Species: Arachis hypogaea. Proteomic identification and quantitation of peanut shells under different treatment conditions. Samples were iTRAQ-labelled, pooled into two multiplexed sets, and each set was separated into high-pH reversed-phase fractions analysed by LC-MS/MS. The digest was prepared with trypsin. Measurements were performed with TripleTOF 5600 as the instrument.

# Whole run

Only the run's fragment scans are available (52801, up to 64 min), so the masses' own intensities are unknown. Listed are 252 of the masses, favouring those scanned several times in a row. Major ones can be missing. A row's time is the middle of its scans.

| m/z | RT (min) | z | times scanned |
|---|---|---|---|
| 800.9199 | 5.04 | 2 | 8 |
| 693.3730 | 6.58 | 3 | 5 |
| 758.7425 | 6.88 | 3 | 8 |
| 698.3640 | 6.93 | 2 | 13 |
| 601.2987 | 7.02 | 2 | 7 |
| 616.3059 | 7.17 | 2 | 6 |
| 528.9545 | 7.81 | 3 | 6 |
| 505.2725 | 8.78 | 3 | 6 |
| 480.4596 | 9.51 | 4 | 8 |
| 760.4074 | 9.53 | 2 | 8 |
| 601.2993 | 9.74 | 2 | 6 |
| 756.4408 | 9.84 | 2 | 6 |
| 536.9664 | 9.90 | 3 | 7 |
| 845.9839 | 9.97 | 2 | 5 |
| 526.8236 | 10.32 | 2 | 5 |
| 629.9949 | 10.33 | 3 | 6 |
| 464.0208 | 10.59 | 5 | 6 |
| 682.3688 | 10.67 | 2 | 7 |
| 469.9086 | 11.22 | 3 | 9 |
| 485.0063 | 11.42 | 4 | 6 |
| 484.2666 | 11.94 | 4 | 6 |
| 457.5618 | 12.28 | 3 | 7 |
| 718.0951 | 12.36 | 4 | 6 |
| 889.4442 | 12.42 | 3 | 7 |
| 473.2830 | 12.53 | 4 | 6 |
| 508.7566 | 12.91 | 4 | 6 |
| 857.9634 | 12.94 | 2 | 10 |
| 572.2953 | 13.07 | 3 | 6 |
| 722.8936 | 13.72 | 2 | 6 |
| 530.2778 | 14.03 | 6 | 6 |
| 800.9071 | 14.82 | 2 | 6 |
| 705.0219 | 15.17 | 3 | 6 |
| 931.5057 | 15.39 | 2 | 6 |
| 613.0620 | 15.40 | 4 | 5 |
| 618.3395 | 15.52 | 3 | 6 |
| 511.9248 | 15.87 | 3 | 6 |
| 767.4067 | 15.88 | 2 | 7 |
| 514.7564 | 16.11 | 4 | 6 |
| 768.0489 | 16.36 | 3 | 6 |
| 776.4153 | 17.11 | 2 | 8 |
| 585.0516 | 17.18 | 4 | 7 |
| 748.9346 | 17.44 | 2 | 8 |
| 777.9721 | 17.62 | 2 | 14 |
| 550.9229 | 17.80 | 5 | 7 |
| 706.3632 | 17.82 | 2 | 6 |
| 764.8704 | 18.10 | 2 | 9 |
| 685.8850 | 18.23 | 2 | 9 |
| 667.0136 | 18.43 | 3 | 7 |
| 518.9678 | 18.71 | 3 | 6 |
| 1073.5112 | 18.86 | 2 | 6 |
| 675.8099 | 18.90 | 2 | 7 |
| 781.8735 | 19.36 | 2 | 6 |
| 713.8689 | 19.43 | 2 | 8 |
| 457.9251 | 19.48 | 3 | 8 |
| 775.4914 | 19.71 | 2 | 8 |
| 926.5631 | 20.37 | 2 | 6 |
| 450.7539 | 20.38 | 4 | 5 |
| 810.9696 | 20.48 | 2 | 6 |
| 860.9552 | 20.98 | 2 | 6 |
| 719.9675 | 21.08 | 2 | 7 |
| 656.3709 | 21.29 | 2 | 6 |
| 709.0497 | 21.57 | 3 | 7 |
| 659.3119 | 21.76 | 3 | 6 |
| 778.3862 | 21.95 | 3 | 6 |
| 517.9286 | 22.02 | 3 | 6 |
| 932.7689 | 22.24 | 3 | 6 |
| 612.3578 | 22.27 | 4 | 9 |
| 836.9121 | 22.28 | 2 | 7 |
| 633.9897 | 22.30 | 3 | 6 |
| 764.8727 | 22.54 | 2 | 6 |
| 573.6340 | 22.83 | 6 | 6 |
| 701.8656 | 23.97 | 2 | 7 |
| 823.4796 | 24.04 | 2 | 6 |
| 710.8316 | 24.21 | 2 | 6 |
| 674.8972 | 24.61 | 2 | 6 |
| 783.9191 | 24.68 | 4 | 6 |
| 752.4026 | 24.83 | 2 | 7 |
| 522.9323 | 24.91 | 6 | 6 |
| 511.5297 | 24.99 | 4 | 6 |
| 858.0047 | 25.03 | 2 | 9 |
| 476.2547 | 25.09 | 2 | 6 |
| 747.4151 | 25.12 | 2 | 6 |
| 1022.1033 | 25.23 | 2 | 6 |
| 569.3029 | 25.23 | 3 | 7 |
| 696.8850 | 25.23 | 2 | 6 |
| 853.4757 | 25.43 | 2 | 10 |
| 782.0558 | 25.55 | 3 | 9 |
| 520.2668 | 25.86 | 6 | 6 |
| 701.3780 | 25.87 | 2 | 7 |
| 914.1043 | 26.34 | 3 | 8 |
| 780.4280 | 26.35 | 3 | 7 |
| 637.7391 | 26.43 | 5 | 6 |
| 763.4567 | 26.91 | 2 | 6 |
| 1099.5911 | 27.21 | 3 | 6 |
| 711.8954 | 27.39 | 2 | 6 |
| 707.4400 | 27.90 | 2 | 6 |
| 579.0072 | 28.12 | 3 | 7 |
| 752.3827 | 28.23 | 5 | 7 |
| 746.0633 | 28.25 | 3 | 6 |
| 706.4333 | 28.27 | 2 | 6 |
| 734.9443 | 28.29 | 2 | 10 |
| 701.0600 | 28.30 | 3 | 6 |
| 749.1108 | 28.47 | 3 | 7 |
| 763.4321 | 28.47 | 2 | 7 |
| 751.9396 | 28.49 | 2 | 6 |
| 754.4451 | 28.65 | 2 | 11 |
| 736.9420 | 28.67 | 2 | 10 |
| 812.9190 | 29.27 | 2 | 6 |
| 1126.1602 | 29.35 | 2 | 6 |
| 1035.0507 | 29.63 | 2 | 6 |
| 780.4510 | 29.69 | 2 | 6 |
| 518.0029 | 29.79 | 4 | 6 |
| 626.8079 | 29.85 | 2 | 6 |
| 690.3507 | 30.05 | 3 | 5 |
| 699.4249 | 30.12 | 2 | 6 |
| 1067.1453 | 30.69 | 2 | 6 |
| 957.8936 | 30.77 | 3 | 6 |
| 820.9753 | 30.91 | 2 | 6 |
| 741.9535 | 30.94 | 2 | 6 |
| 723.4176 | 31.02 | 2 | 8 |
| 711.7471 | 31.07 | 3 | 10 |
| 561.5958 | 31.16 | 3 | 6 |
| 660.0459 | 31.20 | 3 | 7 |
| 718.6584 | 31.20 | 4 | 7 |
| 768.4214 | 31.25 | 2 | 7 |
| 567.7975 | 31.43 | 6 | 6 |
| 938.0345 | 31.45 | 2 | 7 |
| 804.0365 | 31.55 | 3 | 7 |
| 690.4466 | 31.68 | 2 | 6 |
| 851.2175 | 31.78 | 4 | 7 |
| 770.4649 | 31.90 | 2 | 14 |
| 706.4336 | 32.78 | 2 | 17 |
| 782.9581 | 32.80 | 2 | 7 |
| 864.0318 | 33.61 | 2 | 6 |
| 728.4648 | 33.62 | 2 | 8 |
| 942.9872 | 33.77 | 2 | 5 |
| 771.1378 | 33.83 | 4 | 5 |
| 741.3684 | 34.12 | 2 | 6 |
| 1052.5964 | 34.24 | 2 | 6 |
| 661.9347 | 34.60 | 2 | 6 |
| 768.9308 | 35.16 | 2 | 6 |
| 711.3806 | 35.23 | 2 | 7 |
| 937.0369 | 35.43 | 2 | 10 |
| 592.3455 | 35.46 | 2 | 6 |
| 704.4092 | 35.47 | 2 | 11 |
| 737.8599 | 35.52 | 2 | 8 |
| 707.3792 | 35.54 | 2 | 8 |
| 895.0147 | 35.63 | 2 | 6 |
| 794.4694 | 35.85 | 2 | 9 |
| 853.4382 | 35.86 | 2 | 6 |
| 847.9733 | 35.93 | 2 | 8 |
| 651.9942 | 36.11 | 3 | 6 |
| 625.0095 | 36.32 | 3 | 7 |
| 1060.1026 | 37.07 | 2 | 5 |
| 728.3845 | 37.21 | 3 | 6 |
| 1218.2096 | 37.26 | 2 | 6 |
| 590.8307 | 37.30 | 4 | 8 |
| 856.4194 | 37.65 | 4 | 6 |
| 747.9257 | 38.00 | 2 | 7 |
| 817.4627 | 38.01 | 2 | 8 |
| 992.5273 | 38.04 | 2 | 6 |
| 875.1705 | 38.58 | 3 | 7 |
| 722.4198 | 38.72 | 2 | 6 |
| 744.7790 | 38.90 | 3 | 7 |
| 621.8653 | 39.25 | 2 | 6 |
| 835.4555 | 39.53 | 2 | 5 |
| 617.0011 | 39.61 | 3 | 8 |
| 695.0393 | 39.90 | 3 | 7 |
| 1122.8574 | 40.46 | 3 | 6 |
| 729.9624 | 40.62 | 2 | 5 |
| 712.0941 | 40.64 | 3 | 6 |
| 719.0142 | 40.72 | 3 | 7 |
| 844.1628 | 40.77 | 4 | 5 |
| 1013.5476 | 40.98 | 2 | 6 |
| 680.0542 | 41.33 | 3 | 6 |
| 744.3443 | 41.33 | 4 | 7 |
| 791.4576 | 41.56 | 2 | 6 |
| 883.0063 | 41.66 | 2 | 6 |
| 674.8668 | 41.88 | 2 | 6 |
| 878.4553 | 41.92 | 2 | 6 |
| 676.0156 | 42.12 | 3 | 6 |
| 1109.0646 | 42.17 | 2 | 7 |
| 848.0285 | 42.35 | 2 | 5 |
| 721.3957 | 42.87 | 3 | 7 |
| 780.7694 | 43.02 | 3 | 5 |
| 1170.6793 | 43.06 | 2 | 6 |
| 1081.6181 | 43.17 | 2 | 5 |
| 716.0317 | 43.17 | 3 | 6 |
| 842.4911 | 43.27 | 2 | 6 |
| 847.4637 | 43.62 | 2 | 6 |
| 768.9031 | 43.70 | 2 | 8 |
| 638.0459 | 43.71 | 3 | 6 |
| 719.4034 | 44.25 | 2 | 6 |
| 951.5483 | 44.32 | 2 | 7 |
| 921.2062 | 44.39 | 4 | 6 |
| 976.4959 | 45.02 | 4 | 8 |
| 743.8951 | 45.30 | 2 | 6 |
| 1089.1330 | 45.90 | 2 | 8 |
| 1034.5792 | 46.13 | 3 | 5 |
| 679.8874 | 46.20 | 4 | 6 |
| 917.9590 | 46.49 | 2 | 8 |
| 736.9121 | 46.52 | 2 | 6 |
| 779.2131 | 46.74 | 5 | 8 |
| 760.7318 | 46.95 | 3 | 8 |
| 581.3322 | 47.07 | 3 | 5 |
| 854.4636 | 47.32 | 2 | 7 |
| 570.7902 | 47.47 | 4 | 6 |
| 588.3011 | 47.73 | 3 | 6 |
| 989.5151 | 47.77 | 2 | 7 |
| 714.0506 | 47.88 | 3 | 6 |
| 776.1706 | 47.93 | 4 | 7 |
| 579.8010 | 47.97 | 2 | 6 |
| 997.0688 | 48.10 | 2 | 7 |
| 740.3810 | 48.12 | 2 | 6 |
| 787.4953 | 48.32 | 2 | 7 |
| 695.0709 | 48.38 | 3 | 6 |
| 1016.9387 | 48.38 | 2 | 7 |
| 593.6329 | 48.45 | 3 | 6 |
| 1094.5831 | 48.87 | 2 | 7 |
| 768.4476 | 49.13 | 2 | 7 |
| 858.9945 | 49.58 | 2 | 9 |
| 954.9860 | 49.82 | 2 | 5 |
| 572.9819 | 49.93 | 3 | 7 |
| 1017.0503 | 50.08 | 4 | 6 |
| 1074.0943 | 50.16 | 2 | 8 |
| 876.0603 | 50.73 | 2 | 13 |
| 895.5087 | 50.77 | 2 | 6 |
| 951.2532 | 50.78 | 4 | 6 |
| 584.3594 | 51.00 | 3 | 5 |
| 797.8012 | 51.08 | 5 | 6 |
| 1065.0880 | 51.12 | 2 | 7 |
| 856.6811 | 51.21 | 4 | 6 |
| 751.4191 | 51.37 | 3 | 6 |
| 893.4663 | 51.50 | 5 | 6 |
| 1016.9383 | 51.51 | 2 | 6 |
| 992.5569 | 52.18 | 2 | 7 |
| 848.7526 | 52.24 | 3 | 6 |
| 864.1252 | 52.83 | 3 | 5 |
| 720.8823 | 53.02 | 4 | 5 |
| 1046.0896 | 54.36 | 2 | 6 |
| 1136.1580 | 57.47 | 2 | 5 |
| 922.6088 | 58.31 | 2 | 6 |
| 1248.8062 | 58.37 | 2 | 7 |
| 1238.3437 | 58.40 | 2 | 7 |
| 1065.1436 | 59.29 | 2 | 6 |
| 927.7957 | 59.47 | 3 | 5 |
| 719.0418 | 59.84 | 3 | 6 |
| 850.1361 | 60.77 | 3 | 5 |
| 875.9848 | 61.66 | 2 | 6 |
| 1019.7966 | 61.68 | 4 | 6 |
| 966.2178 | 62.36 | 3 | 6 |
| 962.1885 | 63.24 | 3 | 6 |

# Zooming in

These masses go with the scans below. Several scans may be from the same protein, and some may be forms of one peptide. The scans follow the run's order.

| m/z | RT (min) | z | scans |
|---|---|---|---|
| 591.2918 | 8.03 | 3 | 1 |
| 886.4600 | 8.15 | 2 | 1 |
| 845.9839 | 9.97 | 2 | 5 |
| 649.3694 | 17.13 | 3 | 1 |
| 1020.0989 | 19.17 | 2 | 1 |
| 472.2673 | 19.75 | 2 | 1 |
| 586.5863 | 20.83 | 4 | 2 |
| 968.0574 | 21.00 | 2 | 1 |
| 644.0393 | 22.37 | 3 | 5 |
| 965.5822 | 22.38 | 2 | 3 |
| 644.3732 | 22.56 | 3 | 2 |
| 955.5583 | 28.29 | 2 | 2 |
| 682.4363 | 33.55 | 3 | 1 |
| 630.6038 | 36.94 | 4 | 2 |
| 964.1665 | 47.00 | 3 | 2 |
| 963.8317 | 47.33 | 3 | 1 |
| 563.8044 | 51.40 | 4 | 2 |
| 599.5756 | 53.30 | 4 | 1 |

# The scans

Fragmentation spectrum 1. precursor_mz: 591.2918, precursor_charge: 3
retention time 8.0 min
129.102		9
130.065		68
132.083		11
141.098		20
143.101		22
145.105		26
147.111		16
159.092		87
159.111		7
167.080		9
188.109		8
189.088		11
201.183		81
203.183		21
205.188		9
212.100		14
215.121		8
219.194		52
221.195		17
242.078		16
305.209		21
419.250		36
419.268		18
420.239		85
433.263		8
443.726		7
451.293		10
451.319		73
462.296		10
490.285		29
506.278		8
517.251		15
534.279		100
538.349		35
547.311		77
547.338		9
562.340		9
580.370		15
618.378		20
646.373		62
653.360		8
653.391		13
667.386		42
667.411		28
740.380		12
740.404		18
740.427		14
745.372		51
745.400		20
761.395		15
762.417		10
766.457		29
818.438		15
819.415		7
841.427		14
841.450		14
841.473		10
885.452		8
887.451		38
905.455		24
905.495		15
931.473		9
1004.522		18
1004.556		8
Suggested sequence: (itraq8)-DNPNWTSDSK(itraq8) (confidence 99%)
Source protein: Lipoxygenase (DS421_19g647410, A0A6B9V5K7)
What each peak is: 159.092 = immonium W | 305.209 = tag ion | 420.239 = b1 | 451.319 = y1 | 506.278 = a2 | 517.251 = b2-NH3 | 534.279 = b2 | 538.349 = y2 | 740.404 = y4 | 745.372 = b4 | 841.450 = y5 | 931.473 = b5

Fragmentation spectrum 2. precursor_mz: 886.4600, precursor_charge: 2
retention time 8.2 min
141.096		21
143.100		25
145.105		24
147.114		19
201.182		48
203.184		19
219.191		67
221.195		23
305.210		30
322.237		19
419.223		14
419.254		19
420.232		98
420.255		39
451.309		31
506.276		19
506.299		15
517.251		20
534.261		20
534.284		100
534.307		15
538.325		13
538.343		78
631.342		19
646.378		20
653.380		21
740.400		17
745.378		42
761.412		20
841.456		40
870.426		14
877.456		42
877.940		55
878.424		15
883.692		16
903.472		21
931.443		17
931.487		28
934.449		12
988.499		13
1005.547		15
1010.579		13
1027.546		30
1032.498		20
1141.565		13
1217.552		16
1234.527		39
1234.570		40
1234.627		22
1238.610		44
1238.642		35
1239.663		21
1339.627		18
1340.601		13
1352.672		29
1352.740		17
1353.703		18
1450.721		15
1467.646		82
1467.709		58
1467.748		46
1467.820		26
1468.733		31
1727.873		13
The same neutral mass as scan 1, at another charge and at about the same time. Recurring here: scan 1's b1, b2, b4, y1, y2, y4 and y5.
Suggested sequence: (itraq8)-DNPNWTSDSK(itraq8) (confidence 99%)
Source protein: Lipoxygenase (DS421_19g647410, A0A6B9V5K7)
What each peak is: 305.210 = tag ion | 420.232 = b1 | 451.309 = y1 | 517.251 = b2-NH3 | 534.284 = b2 | 538.343 = y2 | 631.342 = b3 | 653.380 = y3 | 740.400 = y4 | 745.378 = b4 | 841.456 = y5 | 877.456 = precursor-H2O++ | 877.940 = precursor-NH3++ | 931.443 = b5 | 1027.546 = y6 | 1032.498 = b6 | 1141.565 = y7 | 1217.552 = b8-NH3 | 1234.570 = b8 | 1238.642 = y8 | 1352.672 = y9

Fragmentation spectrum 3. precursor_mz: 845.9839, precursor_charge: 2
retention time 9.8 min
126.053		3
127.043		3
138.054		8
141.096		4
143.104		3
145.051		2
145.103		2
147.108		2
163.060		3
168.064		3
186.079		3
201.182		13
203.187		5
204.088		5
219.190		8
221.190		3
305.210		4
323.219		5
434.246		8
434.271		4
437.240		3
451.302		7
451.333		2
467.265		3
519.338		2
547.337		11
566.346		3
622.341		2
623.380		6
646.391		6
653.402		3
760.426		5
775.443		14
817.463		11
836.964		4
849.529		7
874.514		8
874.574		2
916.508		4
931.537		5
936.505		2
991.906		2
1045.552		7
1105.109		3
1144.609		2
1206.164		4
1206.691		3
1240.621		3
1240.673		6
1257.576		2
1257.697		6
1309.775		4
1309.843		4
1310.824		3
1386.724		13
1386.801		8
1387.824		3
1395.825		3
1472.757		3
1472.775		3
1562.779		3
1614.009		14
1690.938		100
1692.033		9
Suggested sequence: (itraq8)-ELVEVGHGDK(itraq8) (confidence 99%)
Source protein: Lipoxygenase (Ahy_A09g045482, A0A445BMH6)
What each peak is: 305.210 = tag ion | 434.246 = b1 | 519.338 = a2 | 547.337 = b2 | 566.346 = y2 | 646.391 = b3 | 760.426 = y4 | 775.443 = b4 | 817.463 = y5 | 836.964 = precursor-H2O++ | 874.514 = b5 | 916.508 = y6 | 931.537 = b6 | 1045.552 = y7 | 1144.609 = y8 | 1240.621 = b9 | 1240.673 = y9-NH3 | 1257.697 = y9 | 1690.938 = precursor

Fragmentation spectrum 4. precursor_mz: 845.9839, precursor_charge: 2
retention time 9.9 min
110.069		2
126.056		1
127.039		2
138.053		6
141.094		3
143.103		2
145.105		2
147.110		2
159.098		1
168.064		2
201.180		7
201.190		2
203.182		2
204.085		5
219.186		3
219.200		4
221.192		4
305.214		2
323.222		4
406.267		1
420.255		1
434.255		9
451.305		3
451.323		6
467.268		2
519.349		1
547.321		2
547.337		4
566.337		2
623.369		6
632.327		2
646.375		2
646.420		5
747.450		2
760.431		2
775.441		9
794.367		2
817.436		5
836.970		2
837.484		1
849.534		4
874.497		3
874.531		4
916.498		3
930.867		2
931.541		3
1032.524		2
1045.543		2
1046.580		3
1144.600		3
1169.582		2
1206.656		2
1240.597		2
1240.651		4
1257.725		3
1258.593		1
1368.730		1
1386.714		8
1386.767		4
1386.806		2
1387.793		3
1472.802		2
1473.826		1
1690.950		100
Same precursor as scan 3 and at about the same time. Recurring here: scan 3's b2, b4, b5, b6, y2, y4, y6 and y7.
Suggested sequence: (itraq8)-ELVEVGHGDK(itraq8) (confidence 99%)
Source protein: Lipoxygenase (Ahy_A09g045482, A0A445BMH6)
What each peak is: 110.069 = immonium H | 305.214 = tag ion | 406.267 = a1 | 434.255 = b1 | 451.323 = y1 | 519.349 = a2 | 547.337 = b2 | 566.337 = y2 | 623.369 = y3 | 646.420 = b3 | 760.431 = y4 | 775.441 = b4 | 817.436 = y5 | 836.970 = precursor-H2O++ | 837.484 = precursor-NH3++ | 874.531 = b5 | 916.498 = y6 | 931.541 = b6 | 1045.543 = y7 | 1240.651 = b9 | 1257.725 = y9 | 1690.950 = precursor

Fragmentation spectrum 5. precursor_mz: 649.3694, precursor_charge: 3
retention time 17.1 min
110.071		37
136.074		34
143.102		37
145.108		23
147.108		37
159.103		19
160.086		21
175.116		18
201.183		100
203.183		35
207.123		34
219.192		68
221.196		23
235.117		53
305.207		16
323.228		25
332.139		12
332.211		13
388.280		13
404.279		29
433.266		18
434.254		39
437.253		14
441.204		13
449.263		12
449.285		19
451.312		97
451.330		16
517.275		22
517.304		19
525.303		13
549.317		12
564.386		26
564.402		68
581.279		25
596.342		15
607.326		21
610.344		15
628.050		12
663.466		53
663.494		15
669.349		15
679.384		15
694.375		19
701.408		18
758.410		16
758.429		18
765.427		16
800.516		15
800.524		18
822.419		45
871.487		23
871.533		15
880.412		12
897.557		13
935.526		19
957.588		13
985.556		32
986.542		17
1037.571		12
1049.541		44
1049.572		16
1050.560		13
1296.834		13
Suggested sequence: (itraq8)-EM(ox)IAGLNPHVIK(itraq8) (confidence 99%)
Source protein: Lipoxygenase (Ahy_A09g045482, A0A445BMH6)
What each peak is: 110.071 = immonium H | 434.254 = b1 | 451.312 = y1 | 564.402 = y2 | 581.279 = b2 | 628.050 = precursor-CH4SO+++ | 663.466 = y3 | 694.375 = b3 | 701.408 = b4-CH4SO | 758.429 = b5-CH4SO | 765.427 = b4 | 800.524 = y4 | 822.419 = b5 | 935.526 = b6 | 985.556 = b7-CH4SO | 1049.572 = b7

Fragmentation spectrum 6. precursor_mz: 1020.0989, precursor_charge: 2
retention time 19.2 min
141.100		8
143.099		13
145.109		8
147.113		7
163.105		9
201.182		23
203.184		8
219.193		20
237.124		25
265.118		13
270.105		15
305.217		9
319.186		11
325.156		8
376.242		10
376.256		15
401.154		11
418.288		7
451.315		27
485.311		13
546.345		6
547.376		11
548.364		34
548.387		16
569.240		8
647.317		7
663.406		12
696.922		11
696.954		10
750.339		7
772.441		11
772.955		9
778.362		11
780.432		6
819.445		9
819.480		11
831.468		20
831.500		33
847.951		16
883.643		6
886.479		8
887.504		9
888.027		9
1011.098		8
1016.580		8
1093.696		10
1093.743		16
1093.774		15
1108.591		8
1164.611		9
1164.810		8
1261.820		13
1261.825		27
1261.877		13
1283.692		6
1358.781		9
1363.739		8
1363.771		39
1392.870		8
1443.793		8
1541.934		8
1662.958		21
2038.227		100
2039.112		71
Suggested sequence: TYLPGDMPAPLK(itraq8)K(itraq8) (confidence 99%)
Source protein: Lipoxygenase (Ahy_A09g045482, A0A445BMH6)
What each peak is: 237.124 = a2 | 265.118 = b2 | 451.315 = y1 | 696.954 = y7++ | 831.500 = y10++ | 888.027 = y11++ | 1011.098 = precursor-H2O++ | 1093.743 = y4 | 1164.810 = y5 | 1261.825 = y6 | 1392.870 = y7

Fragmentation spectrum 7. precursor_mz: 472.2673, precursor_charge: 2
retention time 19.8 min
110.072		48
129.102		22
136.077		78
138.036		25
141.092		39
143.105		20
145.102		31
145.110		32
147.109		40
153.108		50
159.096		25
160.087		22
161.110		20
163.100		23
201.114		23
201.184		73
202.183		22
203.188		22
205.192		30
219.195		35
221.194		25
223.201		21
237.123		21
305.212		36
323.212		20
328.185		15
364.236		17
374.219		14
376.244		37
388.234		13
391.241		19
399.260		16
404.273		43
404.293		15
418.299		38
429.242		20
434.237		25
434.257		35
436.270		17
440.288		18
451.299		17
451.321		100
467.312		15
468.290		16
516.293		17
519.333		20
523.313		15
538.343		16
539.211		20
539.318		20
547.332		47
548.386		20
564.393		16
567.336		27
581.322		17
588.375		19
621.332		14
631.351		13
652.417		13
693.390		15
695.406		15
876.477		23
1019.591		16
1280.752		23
Suggested sequence: none found

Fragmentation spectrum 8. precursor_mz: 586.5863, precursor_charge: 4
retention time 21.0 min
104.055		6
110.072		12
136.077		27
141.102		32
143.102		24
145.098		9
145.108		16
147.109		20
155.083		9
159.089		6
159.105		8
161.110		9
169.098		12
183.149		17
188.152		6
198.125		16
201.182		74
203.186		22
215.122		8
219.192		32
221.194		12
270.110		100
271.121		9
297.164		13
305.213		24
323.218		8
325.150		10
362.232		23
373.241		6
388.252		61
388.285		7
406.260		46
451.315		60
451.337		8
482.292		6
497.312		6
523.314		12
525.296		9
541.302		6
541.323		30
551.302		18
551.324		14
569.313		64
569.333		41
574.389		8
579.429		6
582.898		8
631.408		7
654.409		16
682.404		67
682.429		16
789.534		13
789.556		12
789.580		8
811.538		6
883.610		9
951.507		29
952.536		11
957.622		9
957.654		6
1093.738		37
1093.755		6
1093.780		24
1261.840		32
Against scan 6, this peptide measures about 304.13 Da heavier. Recurring here: scan 6's y1, y4 and y6.
Suggested sequence: (itraq8)-TYLPGDMPAPLK(itraq8)K(itraq8) (confidence 99%)
Source protein: Lipoxygenase (Ahy_A09g045482, A0A445BMH6)
What each peak is: 104.055 = immonium M | 136.077 = immonium Y | 305.213 = tag ion | 406.260 = b1 | 451.315 = y1 | 541.323 = a2 | 574.389 = y5-NH3++ | 582.898 = y5++ | 654.409 = a3 | 682.404 = b3 | 883.610 = y2 | 951.507 = b6 | 1093.755 = y4 | 1261.840 = y6

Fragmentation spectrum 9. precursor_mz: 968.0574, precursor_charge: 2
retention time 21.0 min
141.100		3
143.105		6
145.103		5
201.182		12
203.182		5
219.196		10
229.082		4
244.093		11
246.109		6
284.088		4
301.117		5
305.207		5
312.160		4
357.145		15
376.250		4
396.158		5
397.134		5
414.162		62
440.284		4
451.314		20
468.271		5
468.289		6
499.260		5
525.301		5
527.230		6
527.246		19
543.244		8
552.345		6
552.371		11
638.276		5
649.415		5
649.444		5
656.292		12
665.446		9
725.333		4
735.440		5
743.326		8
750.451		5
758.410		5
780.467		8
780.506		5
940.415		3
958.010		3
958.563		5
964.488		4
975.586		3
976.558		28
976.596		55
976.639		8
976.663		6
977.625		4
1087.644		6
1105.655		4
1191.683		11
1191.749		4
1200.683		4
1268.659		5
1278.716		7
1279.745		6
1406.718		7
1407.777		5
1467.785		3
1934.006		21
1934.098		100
Suggested sequence: (itraq8)-YGPISTVYTPTK(itraq8) (confidence 70%) / anything else (confidence 30%)
Source protein: Lipoxygenase (Ahy_A09g045482, A0A445BMH6), if the peptide is right
What each peak is: 440.284 = a1 | 451.314 = y1 | 468.271 = b1 | 525.301 = b2 | 552.371 = y2 | 649.415 = y3 | 735.440 = b4 | 1200.683 = y8 | 1268.659 = b9-H2O

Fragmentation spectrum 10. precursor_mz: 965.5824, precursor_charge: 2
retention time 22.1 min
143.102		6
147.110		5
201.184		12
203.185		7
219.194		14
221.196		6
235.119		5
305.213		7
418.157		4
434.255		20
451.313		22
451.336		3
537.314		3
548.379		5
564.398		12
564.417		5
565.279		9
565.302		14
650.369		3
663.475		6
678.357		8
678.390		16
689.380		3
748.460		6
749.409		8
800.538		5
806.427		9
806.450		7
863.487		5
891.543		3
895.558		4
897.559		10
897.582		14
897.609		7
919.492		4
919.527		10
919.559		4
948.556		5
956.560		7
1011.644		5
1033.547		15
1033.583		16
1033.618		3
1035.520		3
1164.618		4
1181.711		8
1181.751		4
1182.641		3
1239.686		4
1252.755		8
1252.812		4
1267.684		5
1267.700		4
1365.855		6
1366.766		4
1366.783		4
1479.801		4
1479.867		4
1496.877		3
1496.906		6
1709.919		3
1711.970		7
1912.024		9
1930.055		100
Compared with scan 5, the neutral mass is about 15.94 Da lighter. The peaks in common include that scan's b1, y1, y2, y3 and y4.
Suggested sequence: (itraq8)-EMIAGLNPHVIK(itraq8) (confidence 99%)
Source protein: Lipoxygenase (Ahy_A09g045482, A0A445BMH6)
What each peak is: 305.213 = tag ion | 434.255 = b1 | 451.313 = y1 | 564.398 = y2 | 565.302 = b2 | 663.475 = y3 | 678.390 = b3 | 749.409 = b4 | 800.538 = y4 | 806.427 = b5 | 897.582 = y5 | 919.527 = b6 | 956.560 = precursor-H2O++ | 1011.644 = y6 | 1033.583 = b7 | 1181.711 = y8 | 1239.686 = a9 | 1252.755 = y9 | 1267.684 = b9 | 1365.855 = y10 | 1366.766 = b10 | 1479.801 = b11 | 1479.867 = y11-NH3 | 1496.906 = y11

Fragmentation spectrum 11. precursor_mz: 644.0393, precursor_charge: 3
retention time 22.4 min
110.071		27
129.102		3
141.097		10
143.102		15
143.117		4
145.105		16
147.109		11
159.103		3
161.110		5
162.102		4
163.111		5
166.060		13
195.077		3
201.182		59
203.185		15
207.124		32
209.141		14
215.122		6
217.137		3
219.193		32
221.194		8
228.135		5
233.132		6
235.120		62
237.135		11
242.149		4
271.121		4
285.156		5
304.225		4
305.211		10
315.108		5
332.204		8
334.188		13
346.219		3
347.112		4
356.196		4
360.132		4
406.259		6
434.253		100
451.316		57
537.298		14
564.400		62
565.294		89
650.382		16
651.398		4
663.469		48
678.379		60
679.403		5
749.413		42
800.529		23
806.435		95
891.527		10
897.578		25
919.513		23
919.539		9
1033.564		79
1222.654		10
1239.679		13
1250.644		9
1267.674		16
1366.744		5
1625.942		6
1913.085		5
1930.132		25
The same neutral mass as scan 10, in a different charge state and at about the same time. The peaks in common include scan 10's b7, b9, b10, y1, y2, y3, y4 and y5.
Suggested sequence: (itraq8)-EMIAGLNPHVIK(itraq8) (confidence 99%)
Source protein: Lipoxygenase (Ahy_A09g045482, A0A445BMH6)
What each peak is: 110.071 = immonium H | 207.124 = internal PH-CO | 209.141 = internal HV-CO | 228.135 = internal LN | 235.120 = internal PH | 237.135 = internal HV | 242.149 = internal IAG | 285.156 = internal GLN | 305.211 = tag ion | 334.188 = internal PHV | 406.259 = a1 | 434.253 = b1 | 451.316 = y1 | 537.298 = a2 | 564.400 = y2 | 565.294 = b2 | 650.382 = a3 | 663.469 = y3 | 678.379 = b3 | 749.413 = b4 | 800.529 = y4 | 806.435 = b5 | 891.527 = a6 | 897.578 = y5 | 919.513 = b6 | 1033.564 = b7 | 1239.679 = a9 | 1250.644 = b9-NH3 | 1267.674 = b9 | 1366.744 = b10 | 1930.132 = precursor

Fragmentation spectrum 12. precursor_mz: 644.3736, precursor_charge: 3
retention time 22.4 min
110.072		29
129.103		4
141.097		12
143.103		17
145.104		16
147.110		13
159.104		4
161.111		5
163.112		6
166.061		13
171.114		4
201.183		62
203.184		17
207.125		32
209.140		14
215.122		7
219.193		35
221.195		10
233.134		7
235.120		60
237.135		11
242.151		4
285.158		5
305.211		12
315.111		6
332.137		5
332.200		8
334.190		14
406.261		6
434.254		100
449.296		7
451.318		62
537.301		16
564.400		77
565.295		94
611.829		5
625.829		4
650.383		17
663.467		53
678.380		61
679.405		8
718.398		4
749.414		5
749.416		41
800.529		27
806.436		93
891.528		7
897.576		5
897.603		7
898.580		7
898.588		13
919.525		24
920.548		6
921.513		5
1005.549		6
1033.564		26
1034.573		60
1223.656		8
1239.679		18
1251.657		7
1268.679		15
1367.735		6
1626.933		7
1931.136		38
Suggested sequence: (itraq8)-EMIAGLNPHVIK(itraq8) isolated at M+1 (confidence 85%) / anything else (confidence 15%)
Source protein: Lipoxygenase (Ahy_A09g045482, A0A445BMH6)
What each peak is: 110.072 = immonium H | 171.114 = internal GL | 207.125 = internal PH-CO | 209.140 = internal HV-CO | 235.120 = internal PH | 237.135 = internal HV | 242.151 = internal IAG | 285.158 = internal GLN | 305.211 = tag ion | 334.190 = internal PHV | 406.261 = a1 | 434.254 = b1 | 449.296 = y5++ | 451.318 = y1 | 537.301 = a2 | 564.400 = y2 | 565.295 = b2 | 625.829 = b9-NH3++ | 650.383 = a3 | 663.467 = y3 | 678.380 = b3 | 749.416 = b4 | 800.529 = y4 | 806.436 = b5 | 891.528 = a6 | 897.576 = y5 | 898.580 = y5 isotope | 898.588 = y5 isotope | 919.525 = b6 | 1033.564 = b7 | 1034.573 = b7 isotope

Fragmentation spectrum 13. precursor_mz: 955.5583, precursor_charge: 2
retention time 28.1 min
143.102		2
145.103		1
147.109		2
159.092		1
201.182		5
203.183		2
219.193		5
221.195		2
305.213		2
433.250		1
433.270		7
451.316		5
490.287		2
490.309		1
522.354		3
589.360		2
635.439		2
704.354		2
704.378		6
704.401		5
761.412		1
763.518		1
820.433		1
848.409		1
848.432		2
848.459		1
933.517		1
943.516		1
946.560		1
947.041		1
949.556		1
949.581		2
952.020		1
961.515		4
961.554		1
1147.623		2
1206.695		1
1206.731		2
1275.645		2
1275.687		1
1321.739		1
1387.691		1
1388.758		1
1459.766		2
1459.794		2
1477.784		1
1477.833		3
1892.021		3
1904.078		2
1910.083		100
Suggested sequence: (itraq8)-QGVDGSIWQLAK(itraq8) (confidence 99%)
Source protein: Lipoxygenase (Ahy_A09g045482, A0A445BMH6)
What each peak is: 159.092 = immonium W | 305.213 = tag ion | 433.270 = b1 | 451.316 = y1 | 490.287 = b2 | 522.354 = y2 | 589.360 = b3 | 635.439 = y3 | 704.378 = b4 | 761.412 = b5 | 848.432 = b6 | 943.516 = b7-H2O | 946.560 = precursor-H2O++ | 947.041 = precursor-NH3++ | 949.581 = y5 | 961.515 = b7 | 1147.623 = b8 | 1206.731 = y8 | 1275.645 = b9 | 1321.739 = y9 | 1388.758 = b10 | 1459.794 = b11 | 1477.833 = y11 | 1910.083 = precursor

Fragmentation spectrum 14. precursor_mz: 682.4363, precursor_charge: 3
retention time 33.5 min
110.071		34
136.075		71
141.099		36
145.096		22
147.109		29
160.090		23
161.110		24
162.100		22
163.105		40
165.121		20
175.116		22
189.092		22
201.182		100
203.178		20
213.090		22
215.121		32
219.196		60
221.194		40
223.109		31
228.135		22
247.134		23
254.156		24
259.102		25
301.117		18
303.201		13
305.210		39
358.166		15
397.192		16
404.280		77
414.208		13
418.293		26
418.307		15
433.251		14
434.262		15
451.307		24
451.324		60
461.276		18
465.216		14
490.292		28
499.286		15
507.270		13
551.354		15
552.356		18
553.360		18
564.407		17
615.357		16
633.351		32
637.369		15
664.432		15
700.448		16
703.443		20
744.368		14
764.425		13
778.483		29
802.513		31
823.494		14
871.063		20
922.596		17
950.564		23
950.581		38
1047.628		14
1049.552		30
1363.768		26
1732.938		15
Suggested sequence: (itraq8)-VFLNIITGK(itraq8)K(itraq8) (confidence 90%)
Source protein: Lipoxygenase (Ahy_A09g045482, A0A445BMH6)
What each peak is: 404.280 = b1 | 451.324 = y1 | 551.354 = b2 | 664.432 = b3 | 778.483 = b4

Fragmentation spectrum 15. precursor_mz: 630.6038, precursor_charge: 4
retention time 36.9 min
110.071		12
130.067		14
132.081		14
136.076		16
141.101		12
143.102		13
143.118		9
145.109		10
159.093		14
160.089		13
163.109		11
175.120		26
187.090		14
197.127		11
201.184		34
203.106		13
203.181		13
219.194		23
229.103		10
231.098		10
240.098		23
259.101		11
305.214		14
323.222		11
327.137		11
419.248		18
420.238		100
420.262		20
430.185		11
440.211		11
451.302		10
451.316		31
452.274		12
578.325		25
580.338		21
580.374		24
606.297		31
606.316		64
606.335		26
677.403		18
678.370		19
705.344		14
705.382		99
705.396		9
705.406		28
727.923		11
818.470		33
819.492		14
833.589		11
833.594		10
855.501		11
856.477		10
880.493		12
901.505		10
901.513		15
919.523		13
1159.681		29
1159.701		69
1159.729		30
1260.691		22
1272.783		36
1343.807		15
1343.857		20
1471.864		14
Suggested sequence: (itraq8)-DWVLTEQALPNDLLK(itraq8)R (confidence 99%)
Source protein: Lipoxygenase (Ahy_A09g045482, A0A445BMH6)
What each peak is: 159.093 = immonium W | 175.120 = y1 | 231.098 = internal TE | 420.238 = b1 | 440.211 = internal LPND | 578.325 = a2 | 606.316 = b2 | 677.403 = a3 | 705.382 = b3 | 727.923 = y10-NH3++ | 818.470 = b4 | 833.589 = y4 | 901.505 = b5-H2O | 919.523 = b5 | 1159.701 = y7 | 1272.783 = y8 | 1343.807 = y9 | 1471.864 = y10

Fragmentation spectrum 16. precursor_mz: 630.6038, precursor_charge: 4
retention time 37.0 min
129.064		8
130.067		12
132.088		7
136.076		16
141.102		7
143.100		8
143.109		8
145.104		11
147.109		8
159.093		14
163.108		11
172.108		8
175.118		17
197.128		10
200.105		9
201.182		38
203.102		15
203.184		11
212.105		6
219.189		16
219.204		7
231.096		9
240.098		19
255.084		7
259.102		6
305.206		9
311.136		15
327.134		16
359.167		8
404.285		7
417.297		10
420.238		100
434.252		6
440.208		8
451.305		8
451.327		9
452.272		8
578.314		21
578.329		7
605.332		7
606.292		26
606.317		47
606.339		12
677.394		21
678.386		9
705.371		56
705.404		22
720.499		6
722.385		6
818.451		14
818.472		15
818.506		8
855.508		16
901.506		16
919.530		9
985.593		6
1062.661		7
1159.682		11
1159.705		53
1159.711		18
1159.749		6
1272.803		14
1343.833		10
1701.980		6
Same precursor as scan 15 and at about the same time. Shared peaks include that scan's b1, b2, b4, b5, y1, y7, y8 and y9.
Suggested sequence: (itraq8)-DWVLTEQALPNDLLK(itraq8)R (confidence 99%)
Source protein: Lipoxygenase (Ahy_A09g045482, A0A445BMH6)
What each peak is: 159.093 = immonium W | 175.118 = y1 | 417.297 = y4++ | 420.238 = b1 | 578.329 = a2 | 606.317 = b2 | 677.394 = a3 | 720.499 = y3 | 818.472 = b4 | 901.506 = b5-H2O | 919.530 = b5 | 985.593 = internal PNDLLK(itraq8) | 1062.661 = y6 | 1159.711 = y7 | 1272.803 = y8 | 1343.833 = y9 | 1701.980 = y12

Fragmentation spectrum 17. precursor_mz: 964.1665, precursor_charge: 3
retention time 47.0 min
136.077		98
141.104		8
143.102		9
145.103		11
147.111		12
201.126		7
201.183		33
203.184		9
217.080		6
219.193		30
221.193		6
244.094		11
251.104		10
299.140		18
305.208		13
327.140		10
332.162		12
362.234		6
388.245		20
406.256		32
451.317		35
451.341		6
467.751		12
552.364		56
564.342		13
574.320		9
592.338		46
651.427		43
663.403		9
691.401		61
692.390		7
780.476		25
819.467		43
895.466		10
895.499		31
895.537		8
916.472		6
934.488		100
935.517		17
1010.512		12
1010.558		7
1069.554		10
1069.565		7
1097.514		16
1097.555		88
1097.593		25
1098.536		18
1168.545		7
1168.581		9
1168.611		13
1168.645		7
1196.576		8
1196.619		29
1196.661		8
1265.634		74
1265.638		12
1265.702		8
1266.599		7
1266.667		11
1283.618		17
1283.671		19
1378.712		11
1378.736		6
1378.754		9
Suggested sequence: (itraq8)-TWVQDYVSLYYASDN(deam)EVTK(itraq8) (confidence 98%)
Source protein: Lipoxygenase (DS421_19g647410, A0A6B9V5K7)
What each peak is: 136.077 = immonium Y | 406.256 = b1 | 451.317 = y1 | 552.364 = y2 | 564.342 = a2 | 574.320 = b2-H2O | 592.338 = b2 | 651.427 = y3 | 663.403 = a3 | 691.401 = b3 | 780.476 = y4 | 819.467 = b4 | 895.499 = y5 | 916.472 = b5-H2O | 934.488 = b5 | 1010.512 = y6 | 1069.554 = a6 | 1097.555 = b6 | 1168.611 = y8 | 1196.619 = b7 | 1265.638 = b8-H2O | 1283.671 = b8 | 1378.736 = b9-H2O

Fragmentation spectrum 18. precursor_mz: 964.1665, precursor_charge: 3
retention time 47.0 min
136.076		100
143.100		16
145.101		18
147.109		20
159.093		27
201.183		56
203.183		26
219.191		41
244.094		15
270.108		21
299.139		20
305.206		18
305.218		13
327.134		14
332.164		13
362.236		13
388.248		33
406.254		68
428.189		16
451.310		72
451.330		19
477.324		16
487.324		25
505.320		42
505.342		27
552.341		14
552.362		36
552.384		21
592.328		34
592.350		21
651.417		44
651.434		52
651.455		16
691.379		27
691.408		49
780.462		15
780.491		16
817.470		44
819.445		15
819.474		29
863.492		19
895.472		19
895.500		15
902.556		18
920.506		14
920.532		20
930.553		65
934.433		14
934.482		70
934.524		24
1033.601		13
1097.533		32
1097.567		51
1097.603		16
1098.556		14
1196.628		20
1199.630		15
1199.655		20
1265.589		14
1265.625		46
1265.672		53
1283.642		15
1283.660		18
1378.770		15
The same precursor as scan 17 and at about the same time. Recurring here: that scan's b6, b7, b8, y1, y2, y3, y4 and y5.
Suggested sequence: (itraq8)-TWVQDYVSLYYASDN(deam)EVTK(itraq8) (confidence 75%) / (itraq8)-TWVQDYVSLYYASDNEVTK(itraq8) isolated at M+1 (confidence 25%)
Deamidation and a 13C precursor both add about 1 Da.
Source protein: Lipoxygenase (DS421_19g647410, A0A6B9V5K7)
What each peak is under the best match: 136.076 = immonium Y | 159.093 = immonium W | 406.254 = b1 | 451.310 = y1 | 552.362 = y2 | 592.350 = b2 | 651.434 = y3 | 691.408 = b3 | 780.491 = y4 | 819.474 = b4 | 895.500 = y5 | 934.482 = b5 | 1097.567 = b6 | 1196.628 = b7 | 1265.625 = b8-H2O | 1283.660 = b8

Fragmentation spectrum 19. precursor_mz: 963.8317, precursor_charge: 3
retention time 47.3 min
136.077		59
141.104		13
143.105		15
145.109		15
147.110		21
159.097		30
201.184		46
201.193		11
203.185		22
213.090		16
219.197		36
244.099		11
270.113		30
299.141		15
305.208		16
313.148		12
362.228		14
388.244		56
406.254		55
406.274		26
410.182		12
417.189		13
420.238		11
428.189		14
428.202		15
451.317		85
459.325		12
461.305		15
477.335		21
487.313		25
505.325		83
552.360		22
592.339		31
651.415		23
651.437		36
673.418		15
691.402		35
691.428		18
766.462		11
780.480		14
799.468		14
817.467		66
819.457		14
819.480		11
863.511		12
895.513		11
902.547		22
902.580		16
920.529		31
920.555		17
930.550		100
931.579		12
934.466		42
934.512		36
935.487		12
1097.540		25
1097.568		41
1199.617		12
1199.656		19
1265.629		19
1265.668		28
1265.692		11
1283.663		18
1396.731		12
Compared with scan 17, this peptide measures about 1.00 Da lighter. The peaks in common include scan 17's b3, b4, b6, b8, y1, y2, y3 and y4.
Suggested sequence: (itraq8)-TWVQDYVSLYYASDNEVTK(itraq8) (confidence 99%)
Source protein: Lipoxygenase (DS421_19g647410, A0A6B9V5K7)
What each peak is: 136.077 = immonium Y | 406.254 = b1 | 451.317 = y1 | 552.360 = y2 | 592.339 = b2 | 651.437 = y3 | 691.402 = b3 | 780.480 = y4 | 819.457 = b4 | 934.512 = b5 | 1097.568 = b6 | 1265.629 = b8-H2O | 1283.663 = b8 | 1396.731 = b9

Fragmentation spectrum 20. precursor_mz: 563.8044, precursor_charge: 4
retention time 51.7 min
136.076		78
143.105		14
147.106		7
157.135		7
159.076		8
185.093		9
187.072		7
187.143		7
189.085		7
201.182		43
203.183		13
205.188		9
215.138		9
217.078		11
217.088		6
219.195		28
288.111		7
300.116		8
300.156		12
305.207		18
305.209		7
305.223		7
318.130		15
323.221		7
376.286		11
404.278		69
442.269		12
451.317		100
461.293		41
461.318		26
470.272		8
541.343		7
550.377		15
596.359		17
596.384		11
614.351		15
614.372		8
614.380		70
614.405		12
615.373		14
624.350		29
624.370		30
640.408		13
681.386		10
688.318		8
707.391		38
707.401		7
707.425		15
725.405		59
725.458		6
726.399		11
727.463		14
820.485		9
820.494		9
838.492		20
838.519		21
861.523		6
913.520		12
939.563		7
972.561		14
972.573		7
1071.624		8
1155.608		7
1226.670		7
Suggested sequence: no peptide assigned

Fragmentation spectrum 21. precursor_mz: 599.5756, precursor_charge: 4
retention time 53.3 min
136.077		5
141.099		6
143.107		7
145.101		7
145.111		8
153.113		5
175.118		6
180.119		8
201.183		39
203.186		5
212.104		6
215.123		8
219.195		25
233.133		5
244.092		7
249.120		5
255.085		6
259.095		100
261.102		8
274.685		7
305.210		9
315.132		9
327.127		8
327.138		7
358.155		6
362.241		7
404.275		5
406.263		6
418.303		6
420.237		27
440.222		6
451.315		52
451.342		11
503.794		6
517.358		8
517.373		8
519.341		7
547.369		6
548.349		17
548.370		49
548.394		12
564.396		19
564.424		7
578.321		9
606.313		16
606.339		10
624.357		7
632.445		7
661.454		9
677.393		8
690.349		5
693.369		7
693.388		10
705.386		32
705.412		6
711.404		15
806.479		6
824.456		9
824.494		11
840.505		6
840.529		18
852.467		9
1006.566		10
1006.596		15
Suggested sequence: (itraq8)-DWVFLDQALPNDLIK(itraq8) (confidence 90%)
Source protein: a variant or close relative of Lipoxygenase (Ahy_A09g045482, A0A445BMH6)
What each peak is: 305.210 = tag ion | 327.127 = internal PND | 420.237 = b1 | 451.315 = y1 | 547.369 = y2-NH3 | 564.396 = y2 | 578.321 = a2 | 606.313 = b2 | 677.393 = a3 | 705.386 = b3

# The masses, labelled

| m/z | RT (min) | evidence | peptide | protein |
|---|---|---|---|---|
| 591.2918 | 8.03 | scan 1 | (itraq8)-DNPNWTSDSK(itraq8) | Lipoxygenase (A0A6B9V5K7) |
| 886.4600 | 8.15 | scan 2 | (itraq8)-DNPNWTSDSK(itraq8) | Lipoxygenase (A0A6B9V5K7) |
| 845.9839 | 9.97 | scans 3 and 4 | (itraq8)-ELVEVGHGDK(itraq8) | Lipoxygenase (A0A445BMH6) |
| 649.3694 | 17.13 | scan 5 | (itraq8)-EM(ox)IAGLNPHVIK(itraq8) | Lipoxygenase (A0A445BMH6) |
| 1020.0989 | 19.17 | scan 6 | TYLPGDMPAPLK(itraq8)K(itraq8) | Lipoxygenase (A0A445BMH6) |
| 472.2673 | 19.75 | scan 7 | unknown | - |
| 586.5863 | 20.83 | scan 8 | (itraq8)-TYLPGDMPAPLK(itraq8)K(itraq8) | Lipoxygenase (A0A445BMH6) |
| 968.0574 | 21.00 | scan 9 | (itraq8)-YGPISTVYTPTK(itraq8) (uncertain) | Lipoxygenase (A0A445BMH6), if the peptide is right |
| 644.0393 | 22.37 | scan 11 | (itraq8)-EMIAGLNPHVIK(itraq8) | Lipoxygenase (A0A445BMH6) |
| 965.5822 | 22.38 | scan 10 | (itraq8)-EMIAGLNPHVIK(itraq8) | Lipoxygenase (A0A445BMH6) |
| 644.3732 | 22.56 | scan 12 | (itraq8)-EMIAGLNPHVIK(itraq8) isolated at M+1 | Lipoxygenase (A0A445BMH6) |
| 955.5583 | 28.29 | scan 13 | (itraq8)-QGVDGSIWQLAK(itraq8) | Lipoxygenase (A0A445BMH6) |
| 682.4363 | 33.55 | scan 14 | (itraq8)-VFLNIITGK(itraq8)K(itraq8) | Lipoxygenase (A0A445BMH6) |
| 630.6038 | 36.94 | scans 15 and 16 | (itraq8)-DWVLTEQALPNDLLK(itraq8)R | Lipoxygenase (A0A445BMH6) |
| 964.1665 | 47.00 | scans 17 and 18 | (itraq8)-TWVQDYVSLYYASDN(deam)EVTK(itraq8) | Lipoxygenase (A0A6B9V5K7) |
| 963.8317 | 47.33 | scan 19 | (itraq8)-TWVQDYVSLYYASDNEVTK(itraq8) | Lipoxygenase (A0A6B9V5K7) |
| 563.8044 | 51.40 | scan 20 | unknown | - |
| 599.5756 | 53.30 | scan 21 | (itraq8)-DWVFLDQALPNDLIK(itraq8) | a variant or close relative of Lipoxygenase (A0A445BMH6) |

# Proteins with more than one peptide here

- Scans 1, 2, 17, 18 and 19: 2 peptides of Lipoxygenase (DS421_19g647410, A0A6B9V5K7). These scans cover residues 652-670 and 797-806 of its 867 residues.
- Scans 3, 4, 5, 6, 8, 10, 11, 12, 13, 14, 15, 16 and 21: 7 peptides of Lipoxygenase (Ahy_A09g045482, A0A445BMH6) or of its close relatives. Scan 9 may belong here too.